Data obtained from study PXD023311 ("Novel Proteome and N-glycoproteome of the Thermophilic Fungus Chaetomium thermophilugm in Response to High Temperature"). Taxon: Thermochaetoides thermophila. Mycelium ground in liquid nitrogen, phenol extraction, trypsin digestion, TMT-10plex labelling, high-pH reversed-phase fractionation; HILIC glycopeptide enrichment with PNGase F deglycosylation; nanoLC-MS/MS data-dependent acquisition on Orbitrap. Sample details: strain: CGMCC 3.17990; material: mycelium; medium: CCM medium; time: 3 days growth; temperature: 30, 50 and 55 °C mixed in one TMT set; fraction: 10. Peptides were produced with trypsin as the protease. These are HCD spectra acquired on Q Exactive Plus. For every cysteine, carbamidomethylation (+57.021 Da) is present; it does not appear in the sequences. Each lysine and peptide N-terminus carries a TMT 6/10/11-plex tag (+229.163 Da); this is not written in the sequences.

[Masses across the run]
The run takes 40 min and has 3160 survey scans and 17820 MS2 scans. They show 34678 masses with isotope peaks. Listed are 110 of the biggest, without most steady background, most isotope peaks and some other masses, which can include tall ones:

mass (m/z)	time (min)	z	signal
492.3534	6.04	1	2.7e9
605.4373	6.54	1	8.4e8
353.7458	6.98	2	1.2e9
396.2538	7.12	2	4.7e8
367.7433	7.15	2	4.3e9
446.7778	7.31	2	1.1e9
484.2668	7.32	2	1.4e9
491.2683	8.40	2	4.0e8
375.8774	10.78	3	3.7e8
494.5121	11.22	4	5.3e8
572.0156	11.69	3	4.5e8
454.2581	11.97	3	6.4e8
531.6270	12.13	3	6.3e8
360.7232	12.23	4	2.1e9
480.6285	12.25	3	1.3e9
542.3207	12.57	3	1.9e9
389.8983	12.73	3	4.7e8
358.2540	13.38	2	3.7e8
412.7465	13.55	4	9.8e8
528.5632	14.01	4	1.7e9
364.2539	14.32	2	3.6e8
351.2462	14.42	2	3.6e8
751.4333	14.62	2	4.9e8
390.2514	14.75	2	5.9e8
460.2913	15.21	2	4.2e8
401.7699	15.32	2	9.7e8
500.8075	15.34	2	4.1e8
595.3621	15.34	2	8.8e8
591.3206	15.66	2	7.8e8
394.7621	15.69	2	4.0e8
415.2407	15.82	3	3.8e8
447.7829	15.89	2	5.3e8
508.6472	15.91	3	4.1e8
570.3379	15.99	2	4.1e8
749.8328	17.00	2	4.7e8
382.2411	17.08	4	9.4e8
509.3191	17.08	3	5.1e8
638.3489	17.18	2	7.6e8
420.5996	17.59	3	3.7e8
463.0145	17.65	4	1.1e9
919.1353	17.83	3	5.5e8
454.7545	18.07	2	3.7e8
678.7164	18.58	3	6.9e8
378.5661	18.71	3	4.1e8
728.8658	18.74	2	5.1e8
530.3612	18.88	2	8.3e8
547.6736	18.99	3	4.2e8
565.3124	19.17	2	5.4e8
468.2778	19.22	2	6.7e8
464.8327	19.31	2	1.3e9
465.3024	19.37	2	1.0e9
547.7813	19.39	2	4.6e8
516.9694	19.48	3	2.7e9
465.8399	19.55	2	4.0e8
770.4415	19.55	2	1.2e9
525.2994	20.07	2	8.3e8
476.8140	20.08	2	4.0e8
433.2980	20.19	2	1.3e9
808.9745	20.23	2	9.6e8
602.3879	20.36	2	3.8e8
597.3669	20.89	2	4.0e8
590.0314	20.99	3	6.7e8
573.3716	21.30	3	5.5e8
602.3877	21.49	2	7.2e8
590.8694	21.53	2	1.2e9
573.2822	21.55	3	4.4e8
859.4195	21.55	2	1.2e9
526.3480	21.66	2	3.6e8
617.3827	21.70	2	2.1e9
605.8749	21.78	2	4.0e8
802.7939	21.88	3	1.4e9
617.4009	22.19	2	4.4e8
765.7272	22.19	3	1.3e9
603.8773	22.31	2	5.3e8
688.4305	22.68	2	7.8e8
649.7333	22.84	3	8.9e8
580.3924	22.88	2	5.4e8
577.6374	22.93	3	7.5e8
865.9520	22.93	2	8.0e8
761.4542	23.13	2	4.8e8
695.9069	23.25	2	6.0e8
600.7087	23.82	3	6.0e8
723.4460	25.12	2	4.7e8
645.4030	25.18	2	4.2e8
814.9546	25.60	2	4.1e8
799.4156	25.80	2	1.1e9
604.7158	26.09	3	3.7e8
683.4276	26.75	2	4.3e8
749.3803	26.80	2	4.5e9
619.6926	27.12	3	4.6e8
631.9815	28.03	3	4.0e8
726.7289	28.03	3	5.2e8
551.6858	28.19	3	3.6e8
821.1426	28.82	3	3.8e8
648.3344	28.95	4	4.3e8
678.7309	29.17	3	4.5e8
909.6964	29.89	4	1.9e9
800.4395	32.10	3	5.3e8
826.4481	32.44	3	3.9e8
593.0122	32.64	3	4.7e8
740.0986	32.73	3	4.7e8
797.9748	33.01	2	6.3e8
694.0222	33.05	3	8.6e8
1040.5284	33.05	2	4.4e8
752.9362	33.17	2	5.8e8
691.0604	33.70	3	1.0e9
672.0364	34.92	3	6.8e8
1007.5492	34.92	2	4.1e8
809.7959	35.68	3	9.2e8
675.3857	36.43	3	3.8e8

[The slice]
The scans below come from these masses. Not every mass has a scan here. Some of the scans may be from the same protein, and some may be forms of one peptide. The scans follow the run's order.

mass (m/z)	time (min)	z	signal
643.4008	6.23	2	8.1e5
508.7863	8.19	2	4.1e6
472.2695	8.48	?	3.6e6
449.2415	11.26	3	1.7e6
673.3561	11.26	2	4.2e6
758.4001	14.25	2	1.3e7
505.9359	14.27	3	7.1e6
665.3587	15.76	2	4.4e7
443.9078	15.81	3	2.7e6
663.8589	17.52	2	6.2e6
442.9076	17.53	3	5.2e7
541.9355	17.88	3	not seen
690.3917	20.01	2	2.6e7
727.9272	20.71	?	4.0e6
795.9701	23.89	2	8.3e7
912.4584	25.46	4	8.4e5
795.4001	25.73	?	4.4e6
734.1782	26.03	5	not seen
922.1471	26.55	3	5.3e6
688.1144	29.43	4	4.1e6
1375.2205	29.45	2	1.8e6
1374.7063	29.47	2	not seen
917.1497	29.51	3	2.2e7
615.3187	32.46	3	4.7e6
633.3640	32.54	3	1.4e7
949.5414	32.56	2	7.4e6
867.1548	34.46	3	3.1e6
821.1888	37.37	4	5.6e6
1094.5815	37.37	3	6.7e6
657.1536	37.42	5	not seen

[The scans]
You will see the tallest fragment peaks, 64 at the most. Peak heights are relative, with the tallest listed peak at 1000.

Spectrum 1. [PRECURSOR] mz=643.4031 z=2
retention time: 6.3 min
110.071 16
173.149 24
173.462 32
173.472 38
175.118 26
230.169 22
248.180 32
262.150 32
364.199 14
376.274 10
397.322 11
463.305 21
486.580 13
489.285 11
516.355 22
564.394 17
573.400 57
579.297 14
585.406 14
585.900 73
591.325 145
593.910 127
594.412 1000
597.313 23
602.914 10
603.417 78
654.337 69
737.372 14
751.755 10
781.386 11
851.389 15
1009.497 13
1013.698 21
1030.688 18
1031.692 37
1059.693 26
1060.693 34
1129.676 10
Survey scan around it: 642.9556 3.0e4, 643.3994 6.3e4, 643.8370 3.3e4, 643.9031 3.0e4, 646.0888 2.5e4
Hits: not identified

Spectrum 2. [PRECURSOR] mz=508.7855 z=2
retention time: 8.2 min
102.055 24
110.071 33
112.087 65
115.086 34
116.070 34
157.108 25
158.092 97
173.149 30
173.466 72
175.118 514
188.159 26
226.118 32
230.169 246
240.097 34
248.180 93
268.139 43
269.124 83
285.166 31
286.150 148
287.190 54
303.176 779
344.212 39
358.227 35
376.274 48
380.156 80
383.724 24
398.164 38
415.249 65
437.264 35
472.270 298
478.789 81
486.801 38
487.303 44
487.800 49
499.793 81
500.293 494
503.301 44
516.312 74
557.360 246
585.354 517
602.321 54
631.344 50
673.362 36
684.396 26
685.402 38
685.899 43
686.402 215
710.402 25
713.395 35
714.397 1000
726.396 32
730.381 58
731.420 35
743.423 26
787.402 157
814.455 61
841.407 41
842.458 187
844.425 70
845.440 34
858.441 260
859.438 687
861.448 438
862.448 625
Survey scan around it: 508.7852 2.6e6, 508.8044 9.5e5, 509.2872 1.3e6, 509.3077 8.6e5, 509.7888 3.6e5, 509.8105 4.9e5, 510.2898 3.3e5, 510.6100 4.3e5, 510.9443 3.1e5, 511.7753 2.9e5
Hits:
* GGAGLEQR - 0.99
Source protein: Putative pre-mRNA splicing factor (CTHT_0011550, G0S0X2, Chaetomium thermophilum)
Labelled peaks:
  102.055 immonium E
  112.087 immonium R-NH3
  157.108 y1-H2O+
  158.092 y1-NH3+
  175.118 y1+
  230.169 cleaved tag
  285.166 y2-H2O+
  286.150 y2-NH3+
  287.190 b1+
  303.176 y2+
  344.212 b2+
  415.249 b3+
  472.270 b4+
  557.360 a5+
  585.354 b5+
  602.321 y5+
  673.362 y6+
  686.402 a6+
  714.397 b6+
  730.381 y7+
  814.455 a7+
  842.458 b7+

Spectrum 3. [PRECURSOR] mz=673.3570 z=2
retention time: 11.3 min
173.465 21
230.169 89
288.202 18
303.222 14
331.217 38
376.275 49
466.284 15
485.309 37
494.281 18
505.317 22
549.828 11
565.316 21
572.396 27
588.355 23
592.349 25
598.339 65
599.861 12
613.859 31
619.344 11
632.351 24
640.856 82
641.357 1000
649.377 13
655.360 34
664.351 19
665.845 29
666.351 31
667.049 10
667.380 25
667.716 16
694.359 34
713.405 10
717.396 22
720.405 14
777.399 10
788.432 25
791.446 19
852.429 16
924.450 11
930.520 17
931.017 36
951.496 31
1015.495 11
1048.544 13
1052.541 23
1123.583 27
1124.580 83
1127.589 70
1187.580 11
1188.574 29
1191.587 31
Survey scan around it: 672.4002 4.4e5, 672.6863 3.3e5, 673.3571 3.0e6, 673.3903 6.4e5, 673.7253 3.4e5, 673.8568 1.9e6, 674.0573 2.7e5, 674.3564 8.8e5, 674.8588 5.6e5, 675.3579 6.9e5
Hits:
* TYAEM(ox)EK - 0.90
Source protein: Inosine triphosphate pyrophosphatase (CTHT_0028050, G0S7G4, Chaetomium thermophilum)
Labelled peaks:
  230.169 cleaved tag
  303.222 a1+
  331.217 b1+
  376.275 y1+
  466.284 a2+
  494.281 b2+
  505.317 y2+
  565.316 b3+
  588.355 y3-CH4SO+
  641.357 parent-CH4SO++
  664.351 parent-H2O++
  694.359 b4+
  717.396 y4-CH4SO+
  777.399 b5-CH4SO+
  788.432 y5-CH4SO+
  852.429 y5+
  951.496 y6-CH4SO+
  1015.495 y6+
Further peaks fit a co-eluting peptide: GKPIDEQAQSEK (3+, m/z 673.05): y3+ 592.349, y4+ 720.405, y5+ 791.446, y7+ 1048.544

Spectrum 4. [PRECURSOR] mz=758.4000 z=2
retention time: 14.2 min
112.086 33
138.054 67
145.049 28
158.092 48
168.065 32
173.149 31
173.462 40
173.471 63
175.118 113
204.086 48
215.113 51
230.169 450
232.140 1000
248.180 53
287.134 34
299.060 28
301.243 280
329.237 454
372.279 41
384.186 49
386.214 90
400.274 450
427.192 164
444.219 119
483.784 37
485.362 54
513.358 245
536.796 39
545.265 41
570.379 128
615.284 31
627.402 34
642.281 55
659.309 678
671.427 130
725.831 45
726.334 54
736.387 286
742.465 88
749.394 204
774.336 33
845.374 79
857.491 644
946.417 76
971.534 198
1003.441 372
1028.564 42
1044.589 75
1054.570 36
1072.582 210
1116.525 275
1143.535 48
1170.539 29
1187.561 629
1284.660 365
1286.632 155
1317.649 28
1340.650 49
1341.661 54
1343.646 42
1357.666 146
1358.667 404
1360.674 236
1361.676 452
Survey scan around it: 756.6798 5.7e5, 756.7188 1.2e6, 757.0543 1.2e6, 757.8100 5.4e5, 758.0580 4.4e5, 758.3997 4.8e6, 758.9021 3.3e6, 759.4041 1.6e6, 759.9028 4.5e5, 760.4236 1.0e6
Hits:
* VALGTADNTPDGR - 0.99
Source protein: Putative pre-mRNA splicing factor (CTHT_0011550, G0S0X2, Chaetomium thermophilum)
Labelled peaks:
  112.086 immonium R-NH3
  158.092 y1-NH3+
  175.118 y1+
  215.113 y2-NH3+
  230.169 cleaved tag
  232.140 y2+
  301.243 a1+
  329.237 b1+
  372.279 a2+
  400.274 b2+
  427.192 y4-NH3+
  444.219 y4+
  485.362 a3+
  513.358 b3+
  545.265 y5+
  570.379 b4+
  642.281 y6-NH3+
  659.309 y6+
  671.427 b5+
  742.465 b6+
  749.394 parent-H2O++
  774.336 y7+
  845.374 y8+
  857.491 b7+
  946.417 y9+
  971.534 b8+
  1003.441 y10+
  1044.589 a9+
  1054.570 b9-H2O+
  1072.582 b9+
  1116.525 y11+
  1170.539 y12-NH3+
  1187.561 y12+
  1284.660 b11+

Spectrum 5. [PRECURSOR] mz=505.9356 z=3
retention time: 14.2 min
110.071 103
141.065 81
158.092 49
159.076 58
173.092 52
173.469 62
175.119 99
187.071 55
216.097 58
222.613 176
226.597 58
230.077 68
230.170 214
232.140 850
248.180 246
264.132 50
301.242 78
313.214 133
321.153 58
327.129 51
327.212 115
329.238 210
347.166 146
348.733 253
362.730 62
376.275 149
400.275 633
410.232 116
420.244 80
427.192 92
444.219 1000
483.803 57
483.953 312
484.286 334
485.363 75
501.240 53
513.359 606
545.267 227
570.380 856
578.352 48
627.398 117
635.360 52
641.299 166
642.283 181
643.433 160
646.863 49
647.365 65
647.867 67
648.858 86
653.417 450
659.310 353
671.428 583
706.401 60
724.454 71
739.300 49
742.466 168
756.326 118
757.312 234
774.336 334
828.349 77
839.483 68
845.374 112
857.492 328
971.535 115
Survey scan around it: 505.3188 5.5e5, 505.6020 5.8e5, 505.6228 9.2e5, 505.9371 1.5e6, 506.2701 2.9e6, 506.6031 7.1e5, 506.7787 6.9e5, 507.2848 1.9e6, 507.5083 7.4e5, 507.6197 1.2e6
Same neutral mass as scan 4, at another charge and at about the same time. Shared peaks include that scan's b8+, y1+, y2+, y4+, y5+, y6+, y7+ and y8+.
Hits:
* VALGTADNTPDGR - 0.99
Source protein: Putative pre-mRNA splicing factor (CTHT_0011550, G0S0X2, Chaetomium thermophilum)
Labelled peaks:
  141.065 internal GT-H2O
  158.092 y1-NH3+
  159.076 internal GT
  173.092 internal TA
  175.119 y1+
  187.071 internal AD
  216.097 internal NT
  222.613 y4++
  230.077 internal DN
  230.170 cleaved tag
  232.140 y2+
  264.132 y5-H2O++
  301.242 a1+
  321.153 y6-H2O++
  329.238 b1+
  347.166 y3+
  400.275 b2+
  427.192 y4-NH3+
  444.219 y4+
  485.363 a3+
  513.359 b3+
  545.267 y5+
  570.380 b4+
  641.299 y6-H2O+
  642.283 y6-NH3+
  643.433 a5+
  653.417 b5-H2O+
  659.310 y6+
  671.428 b5+
  724.454 b6-H2O+
  742.466 b6+
  756.326 y7-H2O+
  757.312 y7-NH3+
  774.336 y7+
  828.349 y8-NH3+
  839.483 b7-H2O+
  845.374 y8+
  857.492 b7+
  971.535 b8+

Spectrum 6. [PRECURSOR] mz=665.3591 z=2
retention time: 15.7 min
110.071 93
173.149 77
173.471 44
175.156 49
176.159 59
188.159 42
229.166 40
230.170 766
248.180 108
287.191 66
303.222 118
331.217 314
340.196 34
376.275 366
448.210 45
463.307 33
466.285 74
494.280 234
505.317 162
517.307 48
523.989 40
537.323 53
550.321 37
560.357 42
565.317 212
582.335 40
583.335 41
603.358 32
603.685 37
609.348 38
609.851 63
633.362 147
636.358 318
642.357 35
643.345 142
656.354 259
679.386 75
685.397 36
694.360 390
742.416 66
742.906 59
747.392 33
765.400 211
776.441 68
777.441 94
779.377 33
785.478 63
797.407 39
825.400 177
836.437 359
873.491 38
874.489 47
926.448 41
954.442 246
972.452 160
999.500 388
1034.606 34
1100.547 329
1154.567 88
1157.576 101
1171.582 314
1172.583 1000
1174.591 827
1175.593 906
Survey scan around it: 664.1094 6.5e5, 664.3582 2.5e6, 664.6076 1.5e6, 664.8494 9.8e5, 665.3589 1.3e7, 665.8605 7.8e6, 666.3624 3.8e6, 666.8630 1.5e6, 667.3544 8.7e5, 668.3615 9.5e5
Relative to scan 3, the neutral mass is about 16.00 Da lighter. Shared peaks include scan 3's b1+, b2+, b3+, b4+, y1+ and y2+. Moved by the same mass: that scan's y5+ to 836.437, y6+ to 999.500.
Hits:
* TYAEMEK - 0.99
Source protein: Inosine triphosphate pyrophosphatase (CTHT_0028050, G0S7G4, Chaetomium thermophilum)
Labelled peaks:
  230.170 cleaved tag
  303.222 a1+
  331.217 b1+
  376.275 y1+
  466.285 a2+
  494.280 b2+
  505.317 y2+
  537.323 a3+
  565.317 b3+
  636.358 y3+
  656.354 parent-H2O++
  694.360 b4+
  747.392 y4-H2O+
  765.400 y4+
  797.407 a5+
  825.400 b5+
  836.437 y5+
  926.448 a6+
  954.442 b6+
  999.500 y6+

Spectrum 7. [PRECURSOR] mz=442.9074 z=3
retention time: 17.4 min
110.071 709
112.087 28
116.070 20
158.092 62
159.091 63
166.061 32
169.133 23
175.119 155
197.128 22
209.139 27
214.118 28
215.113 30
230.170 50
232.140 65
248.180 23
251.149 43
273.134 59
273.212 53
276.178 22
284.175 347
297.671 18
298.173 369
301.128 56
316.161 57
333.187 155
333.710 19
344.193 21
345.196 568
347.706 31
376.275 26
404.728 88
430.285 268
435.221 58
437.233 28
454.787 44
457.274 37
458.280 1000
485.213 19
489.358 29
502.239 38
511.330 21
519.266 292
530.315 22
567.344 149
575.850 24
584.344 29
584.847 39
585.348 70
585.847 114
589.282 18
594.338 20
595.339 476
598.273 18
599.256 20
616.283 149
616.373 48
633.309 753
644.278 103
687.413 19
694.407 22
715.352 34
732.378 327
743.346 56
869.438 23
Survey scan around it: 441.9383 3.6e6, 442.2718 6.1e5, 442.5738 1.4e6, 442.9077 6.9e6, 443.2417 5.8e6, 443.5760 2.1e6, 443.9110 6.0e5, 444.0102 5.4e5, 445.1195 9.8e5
Hits:
* DIHVNWTGR - 0.99
Source protein: 6-phosphogluconate dehydrogenase, decarboxylating (CTHT_0060270, G0SEZ8, Chaetomium thermophilum)
Labelled peaks:
  110.071 immonium H
  112.087 immonium R-NH3
  158.092 y1-NH3+
  159.091 immonium W
  175.119 y1+
  214.118 internal VN
  215.113 y2-NH3+
  230.170 cleaved tag
  232.140 y2+
  251.149 internal IH
  273.134 internal NW-CO
  298.173 b3++
  301.128 internal NW
  316.161 y3-NH3+
  333.187 y3+
  345.196 b1+
  347.706 b4++
  404.728 b5++
  430.285 a2+
  435.221 y7++
  437.233 parent-NH3+++
  458.280 b2+
  502.239 y4-NH3+
  519.266 y4+
  567.344 a3+
  595.339 b3+
  616.283 y5-NH3+
  633.309 y5+
  694.407 b4+
  715.352 y6-NH3+
  732.378 y6+
  869.438 y7+

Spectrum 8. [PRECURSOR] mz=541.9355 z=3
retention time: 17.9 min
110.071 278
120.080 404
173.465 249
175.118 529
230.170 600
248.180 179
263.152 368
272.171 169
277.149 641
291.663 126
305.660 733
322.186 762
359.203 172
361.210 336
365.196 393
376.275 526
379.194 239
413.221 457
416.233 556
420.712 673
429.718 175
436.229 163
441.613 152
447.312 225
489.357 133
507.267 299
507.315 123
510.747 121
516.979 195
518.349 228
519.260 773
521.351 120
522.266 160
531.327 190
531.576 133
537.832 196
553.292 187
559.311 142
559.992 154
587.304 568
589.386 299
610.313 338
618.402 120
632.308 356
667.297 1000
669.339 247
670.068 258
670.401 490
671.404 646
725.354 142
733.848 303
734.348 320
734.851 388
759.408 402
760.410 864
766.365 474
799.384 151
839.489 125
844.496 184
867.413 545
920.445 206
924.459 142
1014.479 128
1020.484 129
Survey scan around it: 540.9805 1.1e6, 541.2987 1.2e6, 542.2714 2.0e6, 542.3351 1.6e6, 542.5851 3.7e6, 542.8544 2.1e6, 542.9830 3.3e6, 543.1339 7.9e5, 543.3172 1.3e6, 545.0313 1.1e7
Hits:
* ADHGFTVCAFNR - 0.99
Source protein: 6-phosphogluconate dehydrogenase, decarboxylating (CTHT_0060270, G0SEZ8, Chaetomium thermophilum)
Labelled peaks:
  110.071 immonium H
  120.080 immonium F
  175.118 y1+
  230.170 cleaved tag
  277.149 b3++
  305.660 b4++
  379.194 b5++
  416.233 b2+
  420.712 b6-H2O++
  429.718 b6++
  436.229 y3+
  507.267 y4+
  553.292 b3+
  610.313 b4+
  667.297 y5+
  766.365 y6+
  867.413 y7+
  1014.479 y8+

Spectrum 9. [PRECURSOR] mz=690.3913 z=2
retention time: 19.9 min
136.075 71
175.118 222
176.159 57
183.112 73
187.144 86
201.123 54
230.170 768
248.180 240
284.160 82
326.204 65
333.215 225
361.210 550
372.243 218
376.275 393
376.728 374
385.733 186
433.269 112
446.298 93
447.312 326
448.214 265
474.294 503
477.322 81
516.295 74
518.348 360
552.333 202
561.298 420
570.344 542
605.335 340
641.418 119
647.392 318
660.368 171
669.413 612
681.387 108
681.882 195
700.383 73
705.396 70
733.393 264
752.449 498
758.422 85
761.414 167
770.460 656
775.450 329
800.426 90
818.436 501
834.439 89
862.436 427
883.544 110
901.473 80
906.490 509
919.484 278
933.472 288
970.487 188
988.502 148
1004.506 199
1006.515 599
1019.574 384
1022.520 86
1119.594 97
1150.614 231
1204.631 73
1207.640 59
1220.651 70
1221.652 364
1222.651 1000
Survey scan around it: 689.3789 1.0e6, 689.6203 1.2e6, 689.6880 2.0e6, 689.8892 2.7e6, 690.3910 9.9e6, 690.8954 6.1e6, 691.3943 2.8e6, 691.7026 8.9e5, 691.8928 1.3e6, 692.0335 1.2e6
Hits:
* MLMQEAAK - 0.99
Source protein: 6-phosphogluconate dehydrogenase, decarboxylating (CTHT_0060270, G0SEZ8, Chaetomium thermophilum)
Labelled peaks:
  230.170 cleaved tag
  333.215 a1+
  361.210 b1+
  376.275 y1+
  446.298 a2+
  447.312 y2+
  474.294 b2+
  518.348 y3+
  605.335 b3+
  647.392 y4+
  681.387 parent-H2O++
  681.882 parent-NH3++
  705.396 a4+
  733.393 b4+
  758.422 y5-NH3+
  775.450 y5+
  834.439 a5+
  862.436 b5+
  906.490 y6+
  933.472 b6+
  1004.506 b7+
  1019.574 y7+

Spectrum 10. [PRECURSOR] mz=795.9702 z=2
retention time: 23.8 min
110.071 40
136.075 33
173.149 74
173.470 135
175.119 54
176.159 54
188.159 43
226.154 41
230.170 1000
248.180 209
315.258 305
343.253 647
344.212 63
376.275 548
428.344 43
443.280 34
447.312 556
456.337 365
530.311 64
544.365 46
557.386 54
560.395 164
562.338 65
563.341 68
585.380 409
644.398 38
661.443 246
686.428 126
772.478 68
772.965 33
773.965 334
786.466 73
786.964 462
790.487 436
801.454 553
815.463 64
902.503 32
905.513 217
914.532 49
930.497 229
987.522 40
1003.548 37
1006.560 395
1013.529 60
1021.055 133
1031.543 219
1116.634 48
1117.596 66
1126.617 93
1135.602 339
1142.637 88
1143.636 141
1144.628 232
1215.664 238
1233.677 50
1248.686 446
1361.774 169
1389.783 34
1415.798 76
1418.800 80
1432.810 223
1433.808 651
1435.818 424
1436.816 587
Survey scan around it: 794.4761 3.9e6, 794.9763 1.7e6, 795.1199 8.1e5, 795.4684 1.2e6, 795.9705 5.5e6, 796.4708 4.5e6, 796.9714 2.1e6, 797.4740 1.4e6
Hits:
* LLETDETLAK - 0.99
Source protein: Ubiquitin carboxyl-terminal hydrolase (CTHT_0032880, G0S5G5, Chaetomium thermophilum)
Labelled peaks:
  230.170 cleaved tag
  315.258 a1+
  343.253 b1+
  376.275 y1+
  428.344 a2+
  447.312 y2+
  456.337 b2+
  557.386 a3+
  560.395 y3+
  585.380 b3+
  661.443 y4+
  686.428 b4+
  772.478 y5-H2O+
  786.964 parent-H2O++
  790.487 y5+
  801.454 b5+
  902.503 a6+
  905.513 y6+
  930.497 b6+
  1003.548 a7+
  1006.560 y7+
  1013.529 b7-H2O+
  1031.543 b7+
  1116.634 a8+
  1117.596 y8-H2O+
  1126.617 b8-H2O+
  1135.602 y8+
  1144.628 b8+
  1215.664 b9+
  1248.686 y9+

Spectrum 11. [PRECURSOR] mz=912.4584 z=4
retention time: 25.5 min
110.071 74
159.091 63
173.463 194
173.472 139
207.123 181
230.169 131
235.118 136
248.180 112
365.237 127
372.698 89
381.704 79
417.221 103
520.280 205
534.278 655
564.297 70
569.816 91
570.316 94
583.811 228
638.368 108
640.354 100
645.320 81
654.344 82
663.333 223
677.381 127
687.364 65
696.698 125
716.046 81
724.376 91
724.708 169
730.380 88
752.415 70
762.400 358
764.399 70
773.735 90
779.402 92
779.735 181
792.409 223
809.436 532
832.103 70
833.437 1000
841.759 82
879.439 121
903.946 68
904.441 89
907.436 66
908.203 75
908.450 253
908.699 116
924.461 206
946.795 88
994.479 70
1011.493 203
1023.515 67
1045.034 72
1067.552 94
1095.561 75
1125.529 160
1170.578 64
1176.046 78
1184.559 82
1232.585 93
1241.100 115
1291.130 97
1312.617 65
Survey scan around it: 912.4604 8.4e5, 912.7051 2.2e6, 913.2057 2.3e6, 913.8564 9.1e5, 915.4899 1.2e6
Hits: none found

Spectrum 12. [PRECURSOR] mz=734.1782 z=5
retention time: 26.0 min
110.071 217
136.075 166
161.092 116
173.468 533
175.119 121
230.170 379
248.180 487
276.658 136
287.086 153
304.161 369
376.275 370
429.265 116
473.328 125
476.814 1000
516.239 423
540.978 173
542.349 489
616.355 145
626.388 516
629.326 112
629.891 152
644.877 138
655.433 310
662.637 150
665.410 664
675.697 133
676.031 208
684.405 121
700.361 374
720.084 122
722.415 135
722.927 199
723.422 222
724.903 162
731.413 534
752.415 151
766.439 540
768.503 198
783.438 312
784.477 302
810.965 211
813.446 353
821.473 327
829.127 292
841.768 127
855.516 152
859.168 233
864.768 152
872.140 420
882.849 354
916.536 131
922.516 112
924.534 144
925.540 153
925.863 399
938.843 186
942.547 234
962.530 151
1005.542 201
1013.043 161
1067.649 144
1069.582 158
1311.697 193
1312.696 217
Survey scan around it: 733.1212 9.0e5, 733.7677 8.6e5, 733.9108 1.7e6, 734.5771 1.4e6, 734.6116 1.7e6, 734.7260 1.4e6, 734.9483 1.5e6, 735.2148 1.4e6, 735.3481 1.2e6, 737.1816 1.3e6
Hits:
* GHQVAPAELEAHLLTHPYVDDCAVIAIPDER at M+1 - 0.90
Source protein: Phenylacetyl-CoA ligase-like protein (CTHT_0008210, G0RZZ9, Chaetomium thermophilum)
Labelled peaks:
  110.071 immonium H
  136.075 immonium Y
  175.119 y1+
  230.170 cleaved tag
  276.658 b3++
  304.161 y2+
  516.239 y4+
  629.326 y5+
  700.361 y6+
  722.415 b5+
  723.422 b5+ iso1
  813.446 y7+
  841.768 b21+++

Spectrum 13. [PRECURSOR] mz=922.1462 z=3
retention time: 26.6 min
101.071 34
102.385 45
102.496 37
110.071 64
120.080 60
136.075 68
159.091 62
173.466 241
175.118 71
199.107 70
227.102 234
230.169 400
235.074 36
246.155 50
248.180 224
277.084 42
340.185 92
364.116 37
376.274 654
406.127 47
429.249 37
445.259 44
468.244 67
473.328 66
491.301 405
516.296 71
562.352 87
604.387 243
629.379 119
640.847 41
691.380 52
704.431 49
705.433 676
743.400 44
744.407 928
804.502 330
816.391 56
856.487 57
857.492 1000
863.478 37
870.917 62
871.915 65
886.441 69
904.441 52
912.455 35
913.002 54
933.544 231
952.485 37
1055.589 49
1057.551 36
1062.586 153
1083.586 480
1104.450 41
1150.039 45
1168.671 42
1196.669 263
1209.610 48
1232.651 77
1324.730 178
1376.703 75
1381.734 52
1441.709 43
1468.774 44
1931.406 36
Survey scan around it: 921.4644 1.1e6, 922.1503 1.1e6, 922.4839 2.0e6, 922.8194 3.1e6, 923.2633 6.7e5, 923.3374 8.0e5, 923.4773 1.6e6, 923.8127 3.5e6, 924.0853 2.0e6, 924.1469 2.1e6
Hits:
* SQALDLPEIQGSSM(ox)EEVTIDK - 0.99
Source protein: Inosine triphosphate pyrophosphatase (CTHT_0028050, G0S7G4, Chaetomium thermophilum)
Labelled peaks:
  101.071 immonium Q
  199.107 internal PE-CO
  227.102 internal PE
  230.169 cleaved tag
  235.074 internal SM(ox)
  246.155 y2++
  277.084 internal M(ox)E
  340.185 internal LPE
  364.116 internal SM(ox)E
  376.274 y1+
  406.127 internal M(ox)EE
  445.259 b2+
  468.244 internal PEIQ
  491.301 y2+
  516.296 b3+
  604.387 y3+
  629.379 b4+
  705.433 y4+
  744.407 b5+
  804.502 y5+
  857.492 b6+
  933.544 y6+
  1055.589 a8+
  1062.586 y7+
  1083.586 b8+
  1168.671 a9+
  1196.669 b9+
  1209.610 y8+
  1232.651 y9-CH4SO+
  1324.730 b10+
  1376.703 y11-CH4SO+
  1468.774 b12+

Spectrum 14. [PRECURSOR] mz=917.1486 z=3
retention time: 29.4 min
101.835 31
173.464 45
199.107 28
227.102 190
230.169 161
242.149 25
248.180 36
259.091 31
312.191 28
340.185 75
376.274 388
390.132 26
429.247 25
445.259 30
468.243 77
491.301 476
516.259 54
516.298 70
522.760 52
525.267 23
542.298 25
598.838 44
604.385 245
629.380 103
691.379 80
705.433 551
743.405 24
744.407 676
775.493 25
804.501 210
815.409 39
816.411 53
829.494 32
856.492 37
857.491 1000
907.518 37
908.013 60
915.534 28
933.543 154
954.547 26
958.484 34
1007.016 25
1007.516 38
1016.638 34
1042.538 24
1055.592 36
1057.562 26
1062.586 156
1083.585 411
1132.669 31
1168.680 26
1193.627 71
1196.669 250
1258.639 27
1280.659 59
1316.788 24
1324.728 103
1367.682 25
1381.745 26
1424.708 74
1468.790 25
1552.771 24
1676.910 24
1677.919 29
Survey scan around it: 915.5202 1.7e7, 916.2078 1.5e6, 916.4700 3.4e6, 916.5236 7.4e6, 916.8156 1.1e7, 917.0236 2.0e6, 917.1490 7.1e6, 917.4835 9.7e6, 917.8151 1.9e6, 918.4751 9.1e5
Hits:
* SQALDLPEIQGSSMEEVTIDK at M+1 - 0.99
Source protein: Inosine triphosphate pyrophosphatase (CTHT_0028050, G0S7G4, Chaetomium thermophilum)
Labelled peaks:
  199.107 internal PE-CO
  227.102 internal PE
  230.169 cleaved tag
  242.149 internal IQ
  259.091 internal EE
  340.185 internal LPE
  376.274 y1+
  390.132 internal MEE
  445.259 b2+
  468.243 internal PEIQ
  491.301 y2+
  516.298 b3+
  525.267 internal PEIQG
  604.385 y3+
  629.380 b4+
  705.433 y4+
  744.407 b5+
  804.501 y5+
  829.494 a6+
  857.491 b6+
  915.534 y6-H2O+
  933.543 y6+
  954.547 b7+
  1055.592 a8+
  1062.586 y7+
  1083.585 b8+
  1168.680 a9+
  1193.627 y8+
  1196.669 b9+
  1280.659 y9+
  1324.728 b10+
  1367.682 y10+
  1381.745 b11+
  1424.708 y11+
  1468.790 b12+
  1552.771 y12+

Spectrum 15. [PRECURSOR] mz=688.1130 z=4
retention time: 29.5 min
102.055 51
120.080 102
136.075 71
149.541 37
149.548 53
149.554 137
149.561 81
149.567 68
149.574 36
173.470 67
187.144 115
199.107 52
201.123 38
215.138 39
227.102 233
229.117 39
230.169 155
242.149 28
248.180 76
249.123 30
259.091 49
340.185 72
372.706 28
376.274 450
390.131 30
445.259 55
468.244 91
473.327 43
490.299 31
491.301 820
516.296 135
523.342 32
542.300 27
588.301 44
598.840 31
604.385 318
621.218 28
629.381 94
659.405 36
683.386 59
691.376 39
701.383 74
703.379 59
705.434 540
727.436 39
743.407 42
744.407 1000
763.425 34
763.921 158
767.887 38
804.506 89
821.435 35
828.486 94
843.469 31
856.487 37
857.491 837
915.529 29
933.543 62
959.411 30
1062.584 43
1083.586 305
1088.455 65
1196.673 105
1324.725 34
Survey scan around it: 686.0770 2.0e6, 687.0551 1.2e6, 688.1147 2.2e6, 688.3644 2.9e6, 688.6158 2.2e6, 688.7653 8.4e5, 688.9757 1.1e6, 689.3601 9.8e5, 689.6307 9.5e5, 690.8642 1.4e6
Hits:
* SQALDLPEIQGSSMEEVTIDK at M+1 - 0.99
Source protein: Inosine triphosphate pyrophosphatase (CTHT_0028050, G0S7G4, Chaetomium thermophilum)
Labelled peaks:
  102.055 immonium E
  187.144 internal TI-CO
  199.107 internal PE-CO
  201.123 internal VT
  215.138 internal TI
  227.102 internal PE
  229.117 internal LD
  230.169 cleaved tag
  242.149 internal IQ
  259.091 internal EE
  340.185 internal LPE
  376.274 y1+
  390.131 internal MEE
  445.259 b2+
  468.244 internal PEIQ
  491.301 y2+
  516.296 b3+
  604.385 y3+
  629.381 b4+
  705.434 y4+
  744.407 b5+
  767.887 y12-H2O++
  804.506 y5+
  857.491 b6+
  915.529 y6-H2O+
  933.543 y6+
  1062.584 y7+
  1083.586 b8+
  1196.673 b9+
  1324.725 b10+

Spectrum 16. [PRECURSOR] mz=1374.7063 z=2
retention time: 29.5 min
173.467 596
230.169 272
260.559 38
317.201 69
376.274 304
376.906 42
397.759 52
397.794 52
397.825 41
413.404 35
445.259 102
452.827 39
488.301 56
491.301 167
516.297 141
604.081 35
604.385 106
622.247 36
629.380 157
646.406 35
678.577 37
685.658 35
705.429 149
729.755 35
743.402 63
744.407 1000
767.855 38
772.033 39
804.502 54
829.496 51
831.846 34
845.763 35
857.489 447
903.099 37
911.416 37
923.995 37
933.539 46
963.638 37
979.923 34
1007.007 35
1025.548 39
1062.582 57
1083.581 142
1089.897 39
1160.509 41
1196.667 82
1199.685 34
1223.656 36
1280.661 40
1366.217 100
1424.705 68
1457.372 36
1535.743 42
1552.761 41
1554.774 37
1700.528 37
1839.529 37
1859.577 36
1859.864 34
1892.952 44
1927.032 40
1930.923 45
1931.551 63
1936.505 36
Compared with scan 13, the neutral mass is about 16.02 Da lighter. Shared peaks include scan 13's b9+, y1+, y2+, y3+, y4+, y5+, y6+ and y7+.
Hits:
* SQALDLPEIQGSSMEEVTIDK - 0.90
Source protein: Inosine triphosphate pyrophosphatase (CTHT_0028050, G0S7G4, Chaetomium thermophilum)
Labelled peaks:
  230.169 cleaved tag
  317.201 b1+
  376.274 y1+
  445.259 b2+
  488.301 a3+
  491.301 y2+
  516.297 b3+
  604.385 y3+
  629.380 b4+
  705.429 y4+
  744.407 b5+
  804.502 y5+
  829.496 a6+
  857.489 b6+
  933.539 y6+
  1062.582 y7+
  1083.581 b8+
  1196.667 b9+
  1280.661 y9+
  1366.217 parent-NH3++
  1424.705 y11+
  1535.743 y12-NH3+
  1552.761 y12+

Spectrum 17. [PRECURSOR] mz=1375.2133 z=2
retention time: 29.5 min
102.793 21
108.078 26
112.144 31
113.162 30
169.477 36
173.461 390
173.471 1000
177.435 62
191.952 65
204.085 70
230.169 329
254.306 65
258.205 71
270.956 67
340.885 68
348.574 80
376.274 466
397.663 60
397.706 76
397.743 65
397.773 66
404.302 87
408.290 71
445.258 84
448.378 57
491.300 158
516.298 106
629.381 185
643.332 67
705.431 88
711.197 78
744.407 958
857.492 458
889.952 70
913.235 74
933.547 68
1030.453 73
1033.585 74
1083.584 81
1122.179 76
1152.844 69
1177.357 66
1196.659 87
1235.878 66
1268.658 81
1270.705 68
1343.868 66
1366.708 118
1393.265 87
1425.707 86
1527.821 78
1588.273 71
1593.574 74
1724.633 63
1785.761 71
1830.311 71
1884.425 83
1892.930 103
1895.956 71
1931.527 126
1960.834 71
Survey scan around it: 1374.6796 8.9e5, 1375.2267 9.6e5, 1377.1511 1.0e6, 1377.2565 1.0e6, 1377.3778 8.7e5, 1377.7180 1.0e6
Against scan 16, the neutral mass is about 1.01 Da heavier. Recurring here: that scan's b5+, b6+, b8+, b9+, y1+, y2+, y4+ and y6+.
Hits:
* SQALDLPEIQ(deam)GSSMEEVTIDK - 0.85
Source protein: Inosine triphosphate pyrophosphatase (CTHT_0028050, G0S7G4, Chaetomium thermophilum)
Labelled peaks:
  230.169 cleaved tag
  376.274 y1+
  445.258 b2+
  491.300 y2+
  516.298 b3+
  629.381 b4+
  705.431 y4+
  744.407 b5+
  857.492 b6+
  933.547 y6+
  1083.584 b8+
  1196.659 b9+
  1366.708 parent-NH3++
  1892.930 y15+

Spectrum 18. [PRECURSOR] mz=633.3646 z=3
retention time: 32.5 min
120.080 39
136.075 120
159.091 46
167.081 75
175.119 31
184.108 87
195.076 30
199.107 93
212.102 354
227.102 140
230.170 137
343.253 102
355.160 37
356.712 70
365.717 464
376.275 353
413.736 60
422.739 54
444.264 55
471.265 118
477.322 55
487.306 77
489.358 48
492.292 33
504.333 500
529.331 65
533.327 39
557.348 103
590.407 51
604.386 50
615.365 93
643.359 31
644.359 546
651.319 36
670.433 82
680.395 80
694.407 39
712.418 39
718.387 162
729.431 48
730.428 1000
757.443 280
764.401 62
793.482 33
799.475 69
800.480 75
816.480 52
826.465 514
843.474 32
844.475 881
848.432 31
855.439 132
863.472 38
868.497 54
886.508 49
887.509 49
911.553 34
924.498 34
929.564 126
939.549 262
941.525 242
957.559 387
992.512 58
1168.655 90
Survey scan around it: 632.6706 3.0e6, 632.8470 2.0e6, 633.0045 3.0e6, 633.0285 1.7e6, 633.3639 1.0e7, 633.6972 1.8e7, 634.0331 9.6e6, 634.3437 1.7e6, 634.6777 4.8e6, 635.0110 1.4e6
Hits:
* LWDISLPNPEQK - 0.99
Source protein: Nuclear distribution protein PAC1 (PAC1, G0S3A8, Chaetomium thermophilum)
Labelled peaks:
  159.091 immonium W
  184.108 internal PN-CO
  199.107 internal PE-CO
  212.102 internal PN
  227.102 internal PE
  230.170 cleaved tag
  343.253 b1+
  355.160 internal PEQ
  356.712 y4-H2O++
  365.717 y4++
  376.275 y1+
  413.736 y5-H2O++
  422.739 y5++
  471.265 y6++
  487.306 y2-NH3+
  504.333 y2+
  529.331 b2+
  615.365 y3-H2O+
  644.359 b3+
  712.418 y4-H2O+
  730.428 y4+
  757.443 b4+
  816.480 a5+
  826.465 b5-H2O+
  844.475 b5+
  924.498 y6-NH3+
  929.564 a6+
  939.549 b6-H2O+
  941.525 y6+
  957.559 b6+
  1168.655 b8+
Further peaks fit a co-eluting peptide: VDLLESYEPEFVAR (3+, m/z 632.67): y1+ 175.119, b2+ 444.264, y4+ 492.292, b3+ 557.348, b4+ 670.433, y6+ 718.387, b5+ 799.475, b6+ 886.508

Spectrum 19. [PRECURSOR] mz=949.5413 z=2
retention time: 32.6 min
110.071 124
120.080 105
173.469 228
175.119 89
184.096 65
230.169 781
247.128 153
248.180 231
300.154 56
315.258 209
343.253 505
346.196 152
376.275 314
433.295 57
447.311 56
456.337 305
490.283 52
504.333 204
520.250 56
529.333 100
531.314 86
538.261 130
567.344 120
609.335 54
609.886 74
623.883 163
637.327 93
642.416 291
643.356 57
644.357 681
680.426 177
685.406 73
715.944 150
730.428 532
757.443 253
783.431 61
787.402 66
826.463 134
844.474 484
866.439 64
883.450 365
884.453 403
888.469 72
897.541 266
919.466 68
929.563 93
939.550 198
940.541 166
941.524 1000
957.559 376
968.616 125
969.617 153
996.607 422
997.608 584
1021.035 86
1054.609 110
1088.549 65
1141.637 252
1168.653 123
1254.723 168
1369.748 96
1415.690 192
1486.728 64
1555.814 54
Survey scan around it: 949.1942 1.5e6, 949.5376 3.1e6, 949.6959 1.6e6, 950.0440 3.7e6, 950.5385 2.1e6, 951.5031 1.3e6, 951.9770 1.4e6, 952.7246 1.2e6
The same neutral mass as scan 18, in a different charge state and at about the same time. The peaks in common include scan 18's b4+, b5+, b6+, b8+, y1+, y2+, y4+ and y6+.
Hits:
* LWDISLPNPEQK - 0.99
Source protein: Nuclear distribution protein PAC1 (PAC1, G0S3A8, Chaetomium thermophilum)
Labelled peaks:
  230.169 cleaved tag
  315.258 a1+
  343.253 b1+
  376.275 y1+
  504.333 y2+
  529.333 b2+
  644.357 b3+
  730.428 y4+
  757.443 b4+
  826.463 b5-H2O+
  844.474 b5+
  929.563 a6+
  939.550 b6-H2O+
  940.541 parent-H2O++
  941.524 y6+
  957.559 b6+
  1054.609 b7+
  1141.637 y8+
  1168.653 b8+
  1254.723 y9+
  1369.748 y10+
  1555.814 y11+

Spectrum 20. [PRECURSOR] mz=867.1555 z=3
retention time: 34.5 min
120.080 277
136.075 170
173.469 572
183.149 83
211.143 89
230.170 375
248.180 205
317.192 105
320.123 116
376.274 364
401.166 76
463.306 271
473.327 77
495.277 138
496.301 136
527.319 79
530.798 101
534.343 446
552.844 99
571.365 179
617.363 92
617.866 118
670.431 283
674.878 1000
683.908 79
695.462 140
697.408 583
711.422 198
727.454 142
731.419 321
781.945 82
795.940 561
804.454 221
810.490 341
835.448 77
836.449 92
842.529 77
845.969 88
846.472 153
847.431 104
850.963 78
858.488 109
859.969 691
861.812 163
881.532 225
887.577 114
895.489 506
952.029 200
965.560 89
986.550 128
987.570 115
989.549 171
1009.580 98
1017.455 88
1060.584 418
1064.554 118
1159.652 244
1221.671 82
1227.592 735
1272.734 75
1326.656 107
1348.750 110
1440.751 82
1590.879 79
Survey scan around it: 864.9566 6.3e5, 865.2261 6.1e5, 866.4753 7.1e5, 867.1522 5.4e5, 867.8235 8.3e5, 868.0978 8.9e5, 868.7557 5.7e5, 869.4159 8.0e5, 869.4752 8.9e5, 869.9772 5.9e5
Hits:
* KEQFLEDLEQALYASK - 0.99
Source protein: 6-phosphogluconate dehydrogenase, decarboxylating (CTHT_0060270, G0SEZ8, Chaetomium thermophilum)
Labelled peaks:
  120.080 immonium F
  136.075 immonium Y
  230.170 cleaved tag
  376.274 y1+
  463.306 y2+
  496.301 b4++
  534.343 y3+
  552.844 b5++
  617.363 b6++
  617.866 b6++ iso1
  674.878 b7++
  697.408 y4+
  731.419 b8++
  795.940 b9++
  810.490 y5+
  850.963 b10-H2O++
  859.969 b10++
  881.532 y6+
  895.489 b11++
  952.029 b12++
  1009.580 y7+
  1348.750 b7+
  1590.879 b9+

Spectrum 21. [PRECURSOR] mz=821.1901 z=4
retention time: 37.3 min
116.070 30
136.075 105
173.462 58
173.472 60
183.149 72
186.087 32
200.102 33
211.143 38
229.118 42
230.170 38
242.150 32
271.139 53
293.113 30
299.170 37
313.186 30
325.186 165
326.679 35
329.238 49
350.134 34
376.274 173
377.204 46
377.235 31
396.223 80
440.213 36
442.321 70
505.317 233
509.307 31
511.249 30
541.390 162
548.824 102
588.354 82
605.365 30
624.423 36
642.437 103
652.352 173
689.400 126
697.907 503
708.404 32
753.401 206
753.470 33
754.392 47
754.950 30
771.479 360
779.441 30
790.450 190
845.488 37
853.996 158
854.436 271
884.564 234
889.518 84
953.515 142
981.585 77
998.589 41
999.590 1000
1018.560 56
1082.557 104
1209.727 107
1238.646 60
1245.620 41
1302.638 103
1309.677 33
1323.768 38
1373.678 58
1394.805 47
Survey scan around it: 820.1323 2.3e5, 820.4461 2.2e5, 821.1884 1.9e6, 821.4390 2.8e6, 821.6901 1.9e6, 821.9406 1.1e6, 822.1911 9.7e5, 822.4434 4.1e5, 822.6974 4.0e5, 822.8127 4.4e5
Hits:
* VLVTEIDPINALQAAMAGYEVTTM(ox)EK - 0.99
Source protein: Adenosylhomocysteinase (CTHT_0031560, G0S4M7, Chaetomium thermophilum)
Labelled peaks:
  136.075 immonium Y
  183.149 internal PI-CO
  186.087 internal NA
  200.102 internal QA
  211.143 internal PI
  229.118 internal ID
  230.170 cleaved tag
  242.150 internal LQ
  271.139 internal QAA
  293.113 internal YE
  299.170 internal INA
  313.186 internal ALQ
  325.186 internal PIN
  326.679 y3++
  329.238 b1+
  350.134 internal GYE
  376.274 y1+
  377.204 y4++
  396.223 internal PINA
  440.213 internal DPIN
  442.321 b2+
  505.317 y2+
  509.307 internal PINAL
  541.390 b3+
  588.354 y3-CH4SO+
  624.423 b4-H2O+
  642.437 b4+
  652.352 y3+
  689.400 y4-CH4SO+
  753.401 y4+
  753.470 b5-H2O+
  771.479 b5+
  790.450 y5-CH4SO+
  884.564 b6+
  889.518 y6-CH4SO+
  953.515 y6+
  981.585 b7-H2O+
  999.590 b7+
  1018.560 y7-CH4SO+
  1082.557 y7+
  1209.727 b9+
  1238.646 y9-CH4SO+
  1245.620 y8+
  1302.638 y9+
  1309.677 y10-CH4SO+
  1323.768 b10+
  1373.678 y10+
  1394.805 b11+

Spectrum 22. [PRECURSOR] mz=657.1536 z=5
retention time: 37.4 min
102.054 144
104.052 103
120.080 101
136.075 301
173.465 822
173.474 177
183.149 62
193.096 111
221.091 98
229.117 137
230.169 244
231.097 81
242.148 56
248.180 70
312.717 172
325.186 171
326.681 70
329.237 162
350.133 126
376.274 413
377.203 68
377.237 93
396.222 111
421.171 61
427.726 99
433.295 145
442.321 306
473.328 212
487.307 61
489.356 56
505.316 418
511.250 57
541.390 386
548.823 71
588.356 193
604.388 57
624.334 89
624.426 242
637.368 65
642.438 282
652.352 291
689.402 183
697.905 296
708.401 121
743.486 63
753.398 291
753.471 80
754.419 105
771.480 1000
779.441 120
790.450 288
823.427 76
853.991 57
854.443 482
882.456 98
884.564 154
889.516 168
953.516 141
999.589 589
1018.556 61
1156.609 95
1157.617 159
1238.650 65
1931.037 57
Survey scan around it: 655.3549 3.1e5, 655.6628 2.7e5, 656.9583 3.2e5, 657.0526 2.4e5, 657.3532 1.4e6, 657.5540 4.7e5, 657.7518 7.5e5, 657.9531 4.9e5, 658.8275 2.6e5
The same neutral mass as scan 21, in a different charge state and at about the same time. Shared peaks include scan 21's b7+, y1+, y2+, y3+, y3++, y4+, y4++ and y6+.
Hits:
* VLVTEIDPINALQAAMAGYEVTTM(ox)EK - 0.99
Source protein: Adenosylhomocysteinase (CTHT_0031560, G0S4M7, Chaetomium thermophilum)
Labelled peaks:
  102.054 immonium E
  104.052 immonium M
  136.075 immonium Y
  193.096 internal GY-CO
  221.091 internal GY
  229.117 internal ID
  230.169 cleaved tag
  231.097 internal TE
  242.148 internal LQ
  325.186 internal PIN
  326.681 y3++
  329.237 b1+
  350.133 internal GYE
  376.274 y1+
  377.203 y4++
  396.222 internal PINA
  421.171 internal AGYE
  427.726 y5++
  442.321 b2+
  487.307 y2-H2O+
  505.316 y2+
  541.390 b3+
  588.356 y3-CH4SO+
  624.426 b4-H2O+
  637.368 internal PINALQ
  642.438 b4+
  652.352 y3+
  689.402 y4-CH4SO+
  743.486 a5+
  753.398 y4+
  753.471 b5-H2O+
  771.480 b5+
  790.450 y5-CH4SO+
  854.443 y5+
  884.564 b6+
  889.516 y6-CH4SO+
  953.516 y6+
  999.589 b7+
  1018.556 y7-CH4SO+
  1238.650 y9-CH4SO+

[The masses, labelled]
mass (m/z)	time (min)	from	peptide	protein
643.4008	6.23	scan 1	unassigned	-
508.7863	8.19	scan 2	GGAGLEQR	Putative pre-mRNA splicing factor (G0S0X2)
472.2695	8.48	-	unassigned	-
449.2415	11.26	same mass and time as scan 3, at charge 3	TYAEM(ox)EK	Inosine triphosphate pyrophosphatase (G0S7G4)
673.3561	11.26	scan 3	TYAEM(ox)EK	Inosine triphosphate pyrophosphatase (G0S7G4)
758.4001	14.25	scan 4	VALGTADNTPDGR	Putative pre-mRNA splicing factor (G0S0X2)
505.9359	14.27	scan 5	VALGTADNTPDGR	Putative pre-mRNA splicing factor (G0S0X2)
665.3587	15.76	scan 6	TYAEMEK	Inosine triphosphate pyrophosphatase (G0S7G4)
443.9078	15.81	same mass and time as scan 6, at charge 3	TYAEMEK	Inosine triphosphate pyrophosphatase (G0S7G4)
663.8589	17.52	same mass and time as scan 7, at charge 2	DIHVNWTGR	6-phosphogluconate dehydrogenase, decarboxylating (G0SEZ8)
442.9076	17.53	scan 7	DIHVNWTGR	6-phosphogluconate dehydrogenase, decarboxylating (G0SEZ8)
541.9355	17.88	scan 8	ADHGFTVCAFNR	6-phosphogluconate dehydrogenase, decarboxylating (G0SEZ8)
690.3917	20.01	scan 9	MLMQEAAK	6-phosphogluconate dehydrogenase, decarboxylating (G0SEZ8)
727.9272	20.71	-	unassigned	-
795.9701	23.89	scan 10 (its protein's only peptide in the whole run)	LLETDETLAK	Ubiquitin carboxyl-terminal hydrolase (G0S5G5) (rests on one peptide)
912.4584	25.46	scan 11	unassigned	-
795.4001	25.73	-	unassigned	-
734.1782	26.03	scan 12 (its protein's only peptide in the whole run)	GHQVAPAELEAHLLTHPYVDDCAVIAIPDER at M+1	Phenylacetyl-CoA ligase-like protein (G0RZZ9) (rests on one peptide)
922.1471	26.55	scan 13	SQALDLPEIQGSSM(ox)EEVTIDK	Inosine triphosphate pyrophosphatase (G0S7G4)
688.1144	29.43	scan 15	SQALDLPEIQGSSMEEVTIDK at M+1	Inosine triphosphate pyrophosphatase (G0S7G4)
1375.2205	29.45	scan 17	SQALDLPEIQ(deam)GSSMEEVTIDK	Inosine triphosphate pyrophosphatase (G0S7G4)
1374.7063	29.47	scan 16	SQALDLPEIQGSSMEEVTIDK	Inosine triphosphate pyrophosphatase (G0S7G4)
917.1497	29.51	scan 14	SQALDLPEIQGSSMEEVTIDK at M+1	Inosine triphosphate pyrophosphatase (G0S7G4)
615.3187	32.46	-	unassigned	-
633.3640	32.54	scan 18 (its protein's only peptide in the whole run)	LWDISLPNPEQK	PAC1 (rests on one peptide)
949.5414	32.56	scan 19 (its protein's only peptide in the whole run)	LWDISLPNPEQK	PAC1 (rests on one peptide)
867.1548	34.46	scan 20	KEQFLEDLEQALYASK	6-phosphogluconate dehydrogenase, decarboxylating (G0SEZ8)
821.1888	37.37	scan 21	VLVTEIDPINALQAAMAGYEVTTM(ox)EK	Adenosylhomocysteinase (G0S4M7)
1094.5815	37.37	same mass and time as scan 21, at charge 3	VLVTEIDPINALQAAMAGYEVTTM(ox)EK	Adenosylhomocysteinase (G0S4M7)
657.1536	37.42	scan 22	VLVTEIDPINALQAAMAGYEVTTM(ox)EK	Adenosylhomocysteinase (G0S4M7)

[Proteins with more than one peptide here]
- Scans 2, 4 and 5: 2 peptides of Putative pre-mRNA splicing factor (CTHT_0011550, G0S0X2, Chaetomium thermophilum). These scans cover residues 49-56 and 499-511 of its 534 residues.
- Scans 3, 6, 13, 14, 15, 16 and 17: 2 peptides of Inosine triphosphate pyrophosphatase (CTHT_0028050, G0S7G4, Chaetomium thermophilum). These scans cover residues 31-51 and 155-161 of its 187 residues.
- Scans 7, 8, 9 and 20: 4 peptides of 6-phosphogluconate dehydrogenase, decarboxylating (CTHT_0060270, G0SEZ8, Chaetomium thermophilum). These scans cover residues 61-72, 354-369, 378-385 and 509-517 of its 528 residues.